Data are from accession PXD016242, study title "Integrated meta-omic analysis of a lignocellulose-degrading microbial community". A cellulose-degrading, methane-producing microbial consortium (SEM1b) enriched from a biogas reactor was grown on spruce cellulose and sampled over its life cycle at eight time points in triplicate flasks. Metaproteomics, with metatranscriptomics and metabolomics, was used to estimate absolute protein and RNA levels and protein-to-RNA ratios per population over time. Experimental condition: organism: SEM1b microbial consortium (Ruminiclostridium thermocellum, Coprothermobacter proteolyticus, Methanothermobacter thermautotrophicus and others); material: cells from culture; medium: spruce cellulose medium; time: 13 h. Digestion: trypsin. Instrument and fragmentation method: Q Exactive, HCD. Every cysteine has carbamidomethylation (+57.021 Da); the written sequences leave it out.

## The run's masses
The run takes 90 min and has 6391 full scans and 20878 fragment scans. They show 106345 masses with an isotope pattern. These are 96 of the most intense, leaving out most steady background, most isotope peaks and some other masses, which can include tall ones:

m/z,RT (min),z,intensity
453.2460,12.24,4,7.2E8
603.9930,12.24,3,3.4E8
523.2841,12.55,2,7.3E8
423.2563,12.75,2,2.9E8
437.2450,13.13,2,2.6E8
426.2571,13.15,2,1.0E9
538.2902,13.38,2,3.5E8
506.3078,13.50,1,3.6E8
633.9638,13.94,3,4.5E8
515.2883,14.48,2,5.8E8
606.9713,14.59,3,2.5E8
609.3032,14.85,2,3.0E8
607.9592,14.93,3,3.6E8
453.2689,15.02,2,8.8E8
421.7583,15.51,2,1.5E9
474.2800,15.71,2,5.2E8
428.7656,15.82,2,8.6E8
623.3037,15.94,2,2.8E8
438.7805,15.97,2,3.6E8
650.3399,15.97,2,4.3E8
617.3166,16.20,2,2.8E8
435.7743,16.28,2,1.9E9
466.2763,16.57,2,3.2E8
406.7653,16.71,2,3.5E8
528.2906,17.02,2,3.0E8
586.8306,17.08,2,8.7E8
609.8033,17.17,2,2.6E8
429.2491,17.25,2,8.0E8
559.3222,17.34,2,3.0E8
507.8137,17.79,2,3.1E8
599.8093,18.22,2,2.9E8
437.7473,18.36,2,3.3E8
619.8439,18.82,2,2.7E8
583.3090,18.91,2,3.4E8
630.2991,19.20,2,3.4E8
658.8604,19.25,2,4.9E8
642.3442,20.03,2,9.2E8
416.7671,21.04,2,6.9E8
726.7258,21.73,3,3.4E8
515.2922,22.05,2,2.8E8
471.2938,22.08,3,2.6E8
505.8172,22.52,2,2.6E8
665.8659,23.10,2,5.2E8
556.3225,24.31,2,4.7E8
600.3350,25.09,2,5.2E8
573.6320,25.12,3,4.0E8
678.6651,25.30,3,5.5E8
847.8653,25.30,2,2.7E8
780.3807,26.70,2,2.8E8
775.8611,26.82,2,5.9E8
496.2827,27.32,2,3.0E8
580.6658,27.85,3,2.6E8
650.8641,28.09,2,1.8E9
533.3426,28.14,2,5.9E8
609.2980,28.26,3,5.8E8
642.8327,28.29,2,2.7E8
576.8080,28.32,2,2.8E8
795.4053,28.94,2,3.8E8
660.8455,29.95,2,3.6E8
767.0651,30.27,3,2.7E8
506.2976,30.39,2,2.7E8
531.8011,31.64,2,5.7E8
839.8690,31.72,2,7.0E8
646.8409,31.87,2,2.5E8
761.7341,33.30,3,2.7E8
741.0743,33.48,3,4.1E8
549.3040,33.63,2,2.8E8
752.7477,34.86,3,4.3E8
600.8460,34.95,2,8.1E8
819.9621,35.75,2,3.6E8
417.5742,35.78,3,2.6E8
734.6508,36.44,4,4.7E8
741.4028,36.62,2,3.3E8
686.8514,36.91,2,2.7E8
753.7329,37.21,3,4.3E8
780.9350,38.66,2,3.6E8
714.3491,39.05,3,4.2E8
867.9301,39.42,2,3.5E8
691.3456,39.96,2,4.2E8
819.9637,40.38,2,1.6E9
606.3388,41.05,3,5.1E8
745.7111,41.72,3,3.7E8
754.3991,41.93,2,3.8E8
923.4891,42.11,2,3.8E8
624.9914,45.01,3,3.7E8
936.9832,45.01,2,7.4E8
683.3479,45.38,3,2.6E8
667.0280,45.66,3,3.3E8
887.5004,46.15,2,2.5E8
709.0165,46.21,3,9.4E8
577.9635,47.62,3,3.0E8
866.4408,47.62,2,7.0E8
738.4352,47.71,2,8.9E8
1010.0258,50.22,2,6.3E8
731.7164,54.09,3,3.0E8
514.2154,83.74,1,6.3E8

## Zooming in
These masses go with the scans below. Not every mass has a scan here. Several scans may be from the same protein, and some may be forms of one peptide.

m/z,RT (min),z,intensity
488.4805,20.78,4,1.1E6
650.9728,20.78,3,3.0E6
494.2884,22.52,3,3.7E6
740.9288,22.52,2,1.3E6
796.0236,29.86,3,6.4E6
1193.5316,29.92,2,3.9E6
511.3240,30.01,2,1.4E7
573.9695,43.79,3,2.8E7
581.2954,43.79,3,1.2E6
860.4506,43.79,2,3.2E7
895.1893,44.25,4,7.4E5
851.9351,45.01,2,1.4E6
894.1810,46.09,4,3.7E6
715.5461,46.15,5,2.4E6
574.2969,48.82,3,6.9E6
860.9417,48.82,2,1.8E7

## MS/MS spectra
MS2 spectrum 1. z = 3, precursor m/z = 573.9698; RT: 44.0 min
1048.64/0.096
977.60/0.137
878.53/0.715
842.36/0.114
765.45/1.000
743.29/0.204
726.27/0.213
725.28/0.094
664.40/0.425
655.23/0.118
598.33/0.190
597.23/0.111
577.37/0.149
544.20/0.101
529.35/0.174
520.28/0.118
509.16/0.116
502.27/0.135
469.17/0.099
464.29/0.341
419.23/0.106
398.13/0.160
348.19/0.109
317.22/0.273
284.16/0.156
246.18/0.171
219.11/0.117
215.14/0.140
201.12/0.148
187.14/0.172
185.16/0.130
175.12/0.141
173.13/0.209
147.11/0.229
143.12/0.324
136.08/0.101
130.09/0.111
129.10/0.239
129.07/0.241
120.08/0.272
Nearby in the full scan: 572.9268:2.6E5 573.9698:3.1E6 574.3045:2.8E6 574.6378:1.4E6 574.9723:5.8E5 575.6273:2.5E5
Peptide: GAEDNGQAVITSLFAVK (very strong, 99%)
Peak annotations: y(1) (147.11), y(2) (246.18), y(3) (317.22), y(4) (464.29), y(5) (577.37), y(6) (664.40), y(7) (765.45), y(8) (878.53), y(9) (977.60), y(10) (1048.64), b(2) (129.07), b(6) (544.20), b(8) (743.29), b(9) (842.36), y(1)-H2O (129.10), y(1)-NH3 (130.09), b(5)-H2O (469.17), b(7)-NH3 (655.23), b(8)-H2O (725.28), b(8)-NH3 (726.27), internal SL-CO (173.13), internal IT-CO (187.14), internal SL (201.12), internal IT (215.14), internal FA (219.11), internal SLF (348.19), internal SLFA (419.23), imm. F (120.08)

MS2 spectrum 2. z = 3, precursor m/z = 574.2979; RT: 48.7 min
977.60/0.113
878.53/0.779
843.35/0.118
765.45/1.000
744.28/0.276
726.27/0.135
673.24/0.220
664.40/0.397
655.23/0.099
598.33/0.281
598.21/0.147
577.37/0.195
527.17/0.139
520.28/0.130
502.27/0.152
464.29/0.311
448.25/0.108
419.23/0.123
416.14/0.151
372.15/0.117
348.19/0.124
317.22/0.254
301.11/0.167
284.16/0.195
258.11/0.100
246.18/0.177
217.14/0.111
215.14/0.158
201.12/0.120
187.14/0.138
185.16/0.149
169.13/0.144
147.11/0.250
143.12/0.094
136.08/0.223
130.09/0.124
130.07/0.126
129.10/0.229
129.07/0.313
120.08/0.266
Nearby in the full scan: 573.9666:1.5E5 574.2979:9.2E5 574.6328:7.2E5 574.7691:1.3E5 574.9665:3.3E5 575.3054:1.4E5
Compared with scan 1, this peptide measures about 0.98 Da heavier. Shared peaks include that scan's y(2), y(3), y(4), y(5), y(6), y(7), y(8) and y(9). Moved by the same mass: scan 1's b(8) to 744.28, b(9) to 843.35.
Peptide: GAEDN[+0.9840]GQAVITSLFAVK (moderate, 75%); else GAEDNGQ[+0.9840]AVITSLFAVK (very weak, 25%)
Peak annotations (top candidate): y(1) (147.11), y(2) (246.18), y(3) (317.22), y(4) (464.29), y(5) (577.37), y(6) (664.40), y(7) (765.45), y(8) (878.53), y(9) (977.60), b(2) (129.07), b(3) (258.11), b(7) (673.24), b(8) (744.28), b(9) (843.35), y(1)-H2O (129.10), y(1)-NH3 (130.09), b(6)-H2O (527.17), b(7)-H2O (655.23), b(8)-H2O (726.27), internal IT-CO (187.14), internal SL (201.12), internal IT (215.14), internal N[+0.9840]GQ (301.11), internal SLF (348.19), internal N[+0.9840]GQA (372.15), internal DN[+0.9840]GQ (416.14), internal SLFA (419.23), imm. F (120.08)

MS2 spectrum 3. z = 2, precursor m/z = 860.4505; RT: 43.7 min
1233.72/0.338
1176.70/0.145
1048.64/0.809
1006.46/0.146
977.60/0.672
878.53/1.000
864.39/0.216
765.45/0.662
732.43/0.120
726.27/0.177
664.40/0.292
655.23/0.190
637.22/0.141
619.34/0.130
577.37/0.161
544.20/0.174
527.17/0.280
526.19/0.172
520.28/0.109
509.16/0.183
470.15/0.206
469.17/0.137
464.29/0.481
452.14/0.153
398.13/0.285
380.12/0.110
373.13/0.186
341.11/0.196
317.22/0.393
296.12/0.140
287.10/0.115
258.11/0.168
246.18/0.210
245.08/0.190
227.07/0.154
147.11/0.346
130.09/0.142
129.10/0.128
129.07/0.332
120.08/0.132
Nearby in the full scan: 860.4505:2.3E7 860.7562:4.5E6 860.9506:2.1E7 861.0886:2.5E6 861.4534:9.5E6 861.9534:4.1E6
The same neutral mass as scan 1, at another charge and at about the same time. Recurring here: that scan's y(3), y(4), y(5), y(6), y(7), y(8), y(9) and y(10).
Peptide: GAEDNGQAVITSLFAVK (very strong, 99%)
Peak annotations: y(1) (147.11), y(2) (246.18), y(3) (317.22), y(4) (464.29), y(5) (577.37), y(6) (664.40), y(7) (765.45), y(8) (878.53), y(9) (977.60), y(10) (1048.64), y(11) (1176.70), y(12) (1233.72), b(2) (129.07), b(3) (258.11), b(4) (373.13), b(6) (544.20), y(1)-H2O (129.10), y(1)-NH3 (130.09), b(5)-H2O (469.17), b(5)-NH3 (470.15), b(6)-H2O (526.19), b(6)-NH3 (527.17), b(7)-NH3 (655.23), b(8)-NH3 (726.27), internal ED-H2O (227.07), internal ED (245.08), internal DNG (287.10), imm. F (120.08)

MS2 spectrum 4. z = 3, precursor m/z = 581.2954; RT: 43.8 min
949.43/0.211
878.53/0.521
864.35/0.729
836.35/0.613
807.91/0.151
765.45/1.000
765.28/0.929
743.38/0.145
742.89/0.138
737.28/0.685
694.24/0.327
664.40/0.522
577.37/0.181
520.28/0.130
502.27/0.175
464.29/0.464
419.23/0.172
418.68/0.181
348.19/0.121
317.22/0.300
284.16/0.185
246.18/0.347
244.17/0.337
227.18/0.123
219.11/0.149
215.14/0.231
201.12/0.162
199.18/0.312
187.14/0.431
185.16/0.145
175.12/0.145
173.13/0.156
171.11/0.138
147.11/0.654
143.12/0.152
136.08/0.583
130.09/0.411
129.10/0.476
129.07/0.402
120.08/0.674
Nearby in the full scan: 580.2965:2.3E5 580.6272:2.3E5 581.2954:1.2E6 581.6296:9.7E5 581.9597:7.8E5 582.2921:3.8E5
Relative to scan 1, the neutral mass is about 21.98 Da heavier. Recurring here: scan 1's y(1), y(2), y(3), y(4), y(5), y(6), y(7) and y(8). Moved by the same mass: that scan's b(8) to 765.28, b(9) to 864.35.
Peptide: GAEDNGQAVITSLFAVK, carrying a sodium ion in place of a proton (+21.982 Da) at an undetermined site (strong, 90%)
Peak annotations: y(1) (147.11), y(2) (246.18), y(3) (317.22), y(4) (464.29), y(5) (577.37), y(6) (664.40), y(7) (765.45), y(8) (878.53), y(14)²⁺ (742.89), b(2) (129.07), b(7) (694.24), b(8) (765.28), b(9) (864.35), y(1)-H2O (129.10), y(1)-NH3 (130.09), a(8) (737.28), a(9) (836.35), internal AV-CO (143.12), internal AV (171.11), internal SL-CO (173.13), internal IT-CO (187.14), internal SL (201.12), internal IT (215.14), internal FA (219.11), internal SLF (348.19), internal SLFA (419.23), imm. F (120.08)

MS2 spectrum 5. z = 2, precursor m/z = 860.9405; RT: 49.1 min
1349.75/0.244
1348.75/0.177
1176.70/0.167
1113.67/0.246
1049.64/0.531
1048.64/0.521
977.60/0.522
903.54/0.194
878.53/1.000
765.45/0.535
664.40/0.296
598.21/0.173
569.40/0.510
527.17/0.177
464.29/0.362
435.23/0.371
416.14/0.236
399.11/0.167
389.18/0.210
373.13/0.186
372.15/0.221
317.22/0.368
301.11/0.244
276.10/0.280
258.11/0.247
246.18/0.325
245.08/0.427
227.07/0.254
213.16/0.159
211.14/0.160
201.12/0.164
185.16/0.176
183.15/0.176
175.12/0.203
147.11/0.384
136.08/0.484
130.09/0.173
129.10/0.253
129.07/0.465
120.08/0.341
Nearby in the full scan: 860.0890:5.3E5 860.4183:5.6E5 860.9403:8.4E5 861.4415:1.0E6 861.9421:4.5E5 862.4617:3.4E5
Relative to scan 1, this peptide measures about 0.98 Da heavier. Shared peaks include that scan's y(2), y(3), y(4), y(6), y(7), y(8), y(9) and y(10).
Peptide: GAEDN[+0.9840]GQAVITSLFAVK (strong, 95%)
Peak annotations: y(1) (147.11), y(2) (246.18), y(3) (317.22), y(4) (464.29), y(6) (664.40), y(7) (765.45), y(8) (878.53), y(9) (977.60), y(10) (1048.64), y(11) (1176.70), y(13) (1348.75), b(2) (129.07), b(3) (258.11), b(4) (373.13), y(1)-H2O (129.10), y(1)-NH3 (130.09), b(6)-H2O (527.17), internal VI-CO (185.16), internal SL (201.12), internal VI (213.16), internal ED-H2O (227.07), internal ED (245.08), internal N[+0.9840]GQ (301.11), internal N[+0.9840]GQA (372.15), internal DN[+0.9840]GQ (416.14), imm. F (120.08), y(10) isotope (1049.64), y(13) isotope (1349.75)

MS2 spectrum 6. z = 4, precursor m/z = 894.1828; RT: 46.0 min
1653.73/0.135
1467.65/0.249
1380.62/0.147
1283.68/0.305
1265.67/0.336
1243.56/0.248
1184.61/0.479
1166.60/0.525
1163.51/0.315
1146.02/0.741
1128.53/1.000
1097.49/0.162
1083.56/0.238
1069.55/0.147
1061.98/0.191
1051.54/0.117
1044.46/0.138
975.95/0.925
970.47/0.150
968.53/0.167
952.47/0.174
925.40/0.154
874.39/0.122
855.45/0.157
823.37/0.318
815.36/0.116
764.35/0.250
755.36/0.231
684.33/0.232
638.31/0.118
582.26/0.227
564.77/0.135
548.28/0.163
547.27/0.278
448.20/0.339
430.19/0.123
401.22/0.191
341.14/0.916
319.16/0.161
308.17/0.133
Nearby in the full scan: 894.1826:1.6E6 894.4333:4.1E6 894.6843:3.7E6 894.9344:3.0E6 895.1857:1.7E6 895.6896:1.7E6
Peptide: TLWFIGHLDTVPAGDPSLWSHDPFEAHVEDGK (very strong, 99%)
Peak annotations: y(3) (319.16), y(4) (448.20), y(5) (547.27), y(6) (684.33), y(7) (755.36), y(10) (1128.53), y(10)²⁺ (564.77), y(11) (1243.56), y(12) (1380.62), y(13) (1467.65), y(14) (1653.73), y(17)²⁺ (975.95), y(19)²⁺ (1061.98), y(20)²⁺ (1097.49), y(21)²⁺ (1146.02), y(21)³⁺ (764.35), b(3) (401.22), b(4) (548.28), b(7) (855.45), b(8) (968.53), b(9) (1083.56), b(10) (1184.61), b(11) (1283.68), y(4)-H2O (430.19), b(10)-H2O (1166.60), b(11)-H2O (1265.67), internal IGH (308.17), internal PAGD (341.14)

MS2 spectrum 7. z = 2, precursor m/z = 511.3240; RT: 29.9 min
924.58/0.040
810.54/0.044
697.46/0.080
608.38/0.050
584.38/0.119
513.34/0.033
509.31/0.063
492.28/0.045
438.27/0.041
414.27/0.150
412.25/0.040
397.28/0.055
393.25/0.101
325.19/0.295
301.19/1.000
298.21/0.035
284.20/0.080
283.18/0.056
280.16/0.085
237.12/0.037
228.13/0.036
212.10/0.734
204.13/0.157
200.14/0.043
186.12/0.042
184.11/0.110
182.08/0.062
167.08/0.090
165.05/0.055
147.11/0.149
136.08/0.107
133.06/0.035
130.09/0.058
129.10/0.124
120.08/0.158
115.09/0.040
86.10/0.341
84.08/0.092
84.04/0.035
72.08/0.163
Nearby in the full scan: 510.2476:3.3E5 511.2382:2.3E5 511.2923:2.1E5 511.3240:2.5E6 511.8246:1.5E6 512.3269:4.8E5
Peptide: PNLLAVLPGK (very strong, 99%)
Peak annotations: y(1) (147.11), y(2) (204.13), y(3) (301.19), y(4) (414.27), y(5) (513.34), y(6) (584.38), y(7) (697.46), y(8) (810.54), y(9) (924.58), b(2) (212.10), b(3) (325.19), b(4) (438.27), b(5) (509.31), b(6) (608.38), y(1)-H2O (129.10), y(1)-NH3 (130.09), y(2)-H2O (186.12), y(3)-H2O (283.18), b(5)-NH3 (492.28), a(2) (184.11), internal NL-CO (200.14), internal NL (228.13), internal LAV (284.20), internal LLA (298.21), internal LLAV (397.28), internal NLLA (412.25), imm. V (72.08), imm. K-NH3 (84.08), imm. L/I (86.10)

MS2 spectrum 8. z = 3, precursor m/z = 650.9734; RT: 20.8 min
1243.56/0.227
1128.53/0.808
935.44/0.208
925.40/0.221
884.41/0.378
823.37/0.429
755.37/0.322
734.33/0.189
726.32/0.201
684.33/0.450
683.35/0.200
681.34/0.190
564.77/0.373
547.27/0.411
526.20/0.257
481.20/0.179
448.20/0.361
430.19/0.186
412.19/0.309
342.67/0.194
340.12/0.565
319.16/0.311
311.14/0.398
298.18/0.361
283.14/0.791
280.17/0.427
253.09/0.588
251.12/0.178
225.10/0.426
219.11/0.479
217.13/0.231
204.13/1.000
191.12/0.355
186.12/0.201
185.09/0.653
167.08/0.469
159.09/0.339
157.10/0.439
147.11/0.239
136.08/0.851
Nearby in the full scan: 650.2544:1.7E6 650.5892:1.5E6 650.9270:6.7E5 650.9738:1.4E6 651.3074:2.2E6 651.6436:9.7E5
Compared with scan 6, the neutral mass is about 1622.80 Da lighter. Recurring here: scan 6's y(3), y(4), y(5), y(6), y(7), y(10), y(10)²⁺ and y(11).
Peptide: PSLWSHDPFEAHVEDGK (very strong, 99%)
Peak annotations: y(1) (147.11), y(2) (204.13), y(3) (319.16), y(4) (448.20), y(5) (547.27), y(6) (684.33), y(6)²⁺ (342.67), y(7) (755.37), y(8) (884.41), y(10) (1128.53), y(10)²⁺ (564.77), y(11) (1243.56), y(13)²⁺ (734.33), b(2) (185.09), b(3) (298.18), b(7) (823.37), b(7)²⁺ (412.19), y(2)-H2O (186.12), y(4)-H2O (430.19), b(2)-H2O (167.08), b(3)-H2O (280.17), a(2) (157.10), internal SH (225.10), internal HD (253.09), internal SHD (340.12), internal HVED (481.20), internal WSHD (526.20), internal PFEAHV (681.34), imm. W (159.09)

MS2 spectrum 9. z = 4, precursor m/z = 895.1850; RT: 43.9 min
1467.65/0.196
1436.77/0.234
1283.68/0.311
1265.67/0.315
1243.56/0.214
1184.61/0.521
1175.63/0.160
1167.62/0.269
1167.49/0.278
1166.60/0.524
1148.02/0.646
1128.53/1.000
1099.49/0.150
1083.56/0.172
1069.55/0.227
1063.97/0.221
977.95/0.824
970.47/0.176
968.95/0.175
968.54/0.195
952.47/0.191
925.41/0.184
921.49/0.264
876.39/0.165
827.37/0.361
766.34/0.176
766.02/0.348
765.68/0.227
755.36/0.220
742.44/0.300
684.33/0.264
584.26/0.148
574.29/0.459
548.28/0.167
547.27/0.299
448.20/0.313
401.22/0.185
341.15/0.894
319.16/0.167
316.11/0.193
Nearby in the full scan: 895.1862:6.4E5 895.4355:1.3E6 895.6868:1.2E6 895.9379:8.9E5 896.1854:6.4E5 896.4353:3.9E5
Peptide: TLWFIGHLDTVPAGDPSLW[+3.9949]SHDPFEAHVEDGK (very weak, 35%)
Peak annotations: y(3) (319.16), y(4) (448.20), y(5) (547.27), y(6) (684.33), y(7) (755.36), y(10) (1128.53), y(11) (1243.56), y(13) (1467.65), y(17)²⁺ (977.95), y(19)²⁺ (1063.97), y(20)²⁺ (1099.49), y(21)²⁺ (1148.02), y(21)³⁺ (765.68), b(3) (401.22), b(4) (548.28), b(8) (968.54), b(9) (1083.56), b(10) (1184.61), b(11) (1283.68), y(17)-H2O²⁺ (968.95), b(10)-H2O (1166.60), b(11)-H2O (1265.67), internal PAGD (341.15), y(21)³⁺ isotope (766.02)

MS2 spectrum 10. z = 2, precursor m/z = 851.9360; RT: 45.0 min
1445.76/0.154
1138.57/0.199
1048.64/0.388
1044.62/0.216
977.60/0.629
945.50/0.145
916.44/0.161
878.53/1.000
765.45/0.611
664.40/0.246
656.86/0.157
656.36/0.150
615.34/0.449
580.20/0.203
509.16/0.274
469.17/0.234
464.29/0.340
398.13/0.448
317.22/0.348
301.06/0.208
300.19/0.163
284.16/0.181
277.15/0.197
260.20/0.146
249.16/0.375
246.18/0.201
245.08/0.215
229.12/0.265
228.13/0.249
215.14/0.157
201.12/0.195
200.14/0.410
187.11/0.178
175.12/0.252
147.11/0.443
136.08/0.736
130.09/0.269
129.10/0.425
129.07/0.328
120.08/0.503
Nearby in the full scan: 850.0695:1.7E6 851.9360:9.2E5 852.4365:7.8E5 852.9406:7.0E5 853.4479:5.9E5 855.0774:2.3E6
Against scan 3, this peptide measures about 17.03 Da lighter. Recurring here: scan 3's y(2), y(3), y(4), y(6), y(7), y(8), y(9) and y(10).
Peptide: GAEDN[-17.0265]GQAVITSLFAVK (weak, 50%); else GAEDNGQ[-17.0265]AVITSLFAVK (very weak, 20%)
Peak annotations (top candidate): y(1) (147.11), y(2) (246.18), y(3) (317.22), y(4) (464.29), y(6) (664.40), y(7) (765.45), y(8) (878.53), y(9) (977.60), y(10) (1048.64), y(14) (1445.76), b(2) (129.07), y(1)-H2O (129.10), y(1)-NH3 (130.09), y(3)-NH3 (300.19), b(6)-H2O (509.16), internal SL (201.12), internal IT (215.14), internal ED (245.08), internal DN[-17.0265]GQ (398.13), imm. F (120.08)

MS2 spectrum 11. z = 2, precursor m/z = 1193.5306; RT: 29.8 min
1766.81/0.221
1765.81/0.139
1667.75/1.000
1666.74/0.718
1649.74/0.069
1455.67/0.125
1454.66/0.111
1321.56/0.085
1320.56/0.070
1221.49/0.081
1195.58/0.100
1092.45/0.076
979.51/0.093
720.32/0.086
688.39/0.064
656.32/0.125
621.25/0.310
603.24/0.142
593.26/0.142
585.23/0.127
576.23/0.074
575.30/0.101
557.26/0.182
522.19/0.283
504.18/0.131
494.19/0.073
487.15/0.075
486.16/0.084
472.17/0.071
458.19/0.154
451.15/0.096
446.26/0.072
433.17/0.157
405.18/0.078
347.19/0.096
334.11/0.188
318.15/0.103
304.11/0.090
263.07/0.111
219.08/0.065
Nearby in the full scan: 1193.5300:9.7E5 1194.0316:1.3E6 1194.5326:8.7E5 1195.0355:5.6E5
Peptide: STDM[+15.9949]AVVPDSGDSEGSFIEVAEK (very strong, 99%)
Peak annotations: y(3) (347.19), y(4) (446.26), y(5) (575.30), y(6) (688.39), y(9) (979.51), y(11) (1195.58), y(14) (1454.66), y(16) (1666.74), y(17) (1765.81), b(3) (304.11), b(4) (451.15), b(5) (522.19), b(6) (621.25), b(7) (720.32), b(5)-CH4SO (458.19), b(5)-H2O (504.18), b(6)-CH4SO (557.26), b(6)-H2O (603.24), b(7)-CH4SO (656.32), a(5) (494.19), a(6) (593.26), internal M[+15.9949]A (219.08), internal DM[+15.9949] (263.07), internal M[+15.9949]AV (318.15), internal DM[+15.9949]A (334.11), internal DM[+15.9949]AV (433.17), internal PDSGD (472.17), y(14) isotope (1455.67), y(16) isotope (1667.75), y(17) isotope (1766.81)

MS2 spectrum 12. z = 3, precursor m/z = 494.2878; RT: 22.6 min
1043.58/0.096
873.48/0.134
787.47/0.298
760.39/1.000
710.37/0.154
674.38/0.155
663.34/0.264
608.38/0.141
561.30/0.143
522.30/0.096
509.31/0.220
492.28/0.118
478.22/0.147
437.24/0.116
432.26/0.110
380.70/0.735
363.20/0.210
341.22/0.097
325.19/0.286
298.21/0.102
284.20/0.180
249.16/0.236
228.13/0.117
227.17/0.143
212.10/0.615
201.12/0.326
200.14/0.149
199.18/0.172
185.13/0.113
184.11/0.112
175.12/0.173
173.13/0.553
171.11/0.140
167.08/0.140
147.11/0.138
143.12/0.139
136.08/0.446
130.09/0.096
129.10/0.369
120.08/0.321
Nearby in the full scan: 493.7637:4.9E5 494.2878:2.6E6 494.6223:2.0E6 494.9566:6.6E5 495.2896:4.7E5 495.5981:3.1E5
Relative to scan 7, this peptide measures about 459.21 Da heavier. Shared peaks include scan 7's b(2), b(3), b(5) and b(6). Moved by the same mass: that scan's y(2) to 663.34 (y(6) here), y(3) to 760.39 (y(7) here), y(4) to 873.48 (y(8) here), y(6) to 1043.58 (y(10) here).
Peptide: PNLLAVLPGKDTSR (very strong, 99%)
Peak annotations: y(1) (175.12), y(3) (363.20), y(4) (478.22), y(6) (663.34), y(7) (760.39), y(7)²⁺ (380.70), y(8) (873.48), y(8)²⁺ (437.24), y(10) (1043.58), y(10)²⁺ (522.30), b(2) (212.10), b(3) (325.19), b(5) (509.31), b(6) (608.38), b(5)-NH3 (492.28), a(2) (184.11), internal AV-CO (143.12), internal AV (171.11), internal LA (185.13), internal LL-CO (199.18), internal NL-CO (200.14), internal LL (227.17), internal NL (228.13), internal LAV (284.20), internal LLA (298.21), internal NLL (341.22)

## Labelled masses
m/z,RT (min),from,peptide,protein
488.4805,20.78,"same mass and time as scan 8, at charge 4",PSLWSHDPFEAHVEDGK,Succinyl-diaminopimelate desuccinylase (B5Y767)
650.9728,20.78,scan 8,PSLWSHDPFEAHVEDGK,Succinyl-diaminopimelate desuccinylase (B5Y767)
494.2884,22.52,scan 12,PNLLAVLPGKDTSR,Succinyl-diaminopimelate desuccinylase (B5Y767)
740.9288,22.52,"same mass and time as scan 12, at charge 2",PNLLAVLPGKDTSR,Succinyl-diaminopimelate desuccinylase (B5Y767)
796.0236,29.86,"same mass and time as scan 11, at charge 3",STDM[+15.9949]AVVPDSGDSEGSFIEVAEK,Succinyl-diaminopimelate desuccinylase (B5Y767)
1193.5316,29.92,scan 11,STDM[+15.9949]AVVPDSGDSEGSFIEVAEK,Succinyl-diaminopimelate desuccinylase (B5Y767)
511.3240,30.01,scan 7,PNLLAVLPGK,Succinyl-diaminopimelate desuccinylase (B5Y767)
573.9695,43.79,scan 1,GAEDNGQAVITSLFAVK,Succinyl-diaminopimelate desuccinylase (B5Y767)
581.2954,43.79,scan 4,"GAEDNGQAVITSLFAVK and a sodium ion in place of a proton (+21.982 Da), position not fixed by the fragments",Succinyl-diaminopimelate desuccinylase (B5Y767)
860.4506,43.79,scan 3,GAEDNGQAVITSLFAVK,Succinyl-diaminopimelate desuccinylase (B5Y767)
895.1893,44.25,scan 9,TLWFIGHLDTVPAGDPSLW[+3.9949]SHDPFEAHVEDGK (only a guess),"Succinyl-diaminopimelate desuccinylase (B5Y767), if the peptide is right"
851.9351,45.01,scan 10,GAEDN[-17.0265]GQAVITSLFAVK (uncertain),"Succinyl-diaminopimelate desuccinylase (B5Y767), if the peptide is right"
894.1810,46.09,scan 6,TLWFIGHLDTVPAGDPSLWSHDPFEAHVEDGK,Succinyl-diaminopimelate desuccinylase (B5Y767)
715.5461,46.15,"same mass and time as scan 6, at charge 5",TLWFIGHLDTVPAGDPSLWSHDPFEAHVEDGK,Succinyl-diaminopimelate desuccinylase (B5Y767)
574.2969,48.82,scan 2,GAEDN[+0.9840]GQAVITSLFAVK (site uncertain),Succinyl-diaminopimelate desuccinylase (B5Y767)
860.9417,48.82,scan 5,GAEDN[+0.9840]GQAVITSLFAVK,Succinyl-diaminopimelate desuccinylase (B5Y767)

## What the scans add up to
- Scans 1, 2, 3, 4, 5, 6, 7, 8, 11 and 12: 6 peptides of Succinyl-diaminopimelate desuccinylase (COPRO5265_0246, B5Y767, Coprothermobacter proteolyticus). These scans cover residues 71-116, 121-137 and 177-199 of its 406 residues. Scans 9 and 10 may belong here too.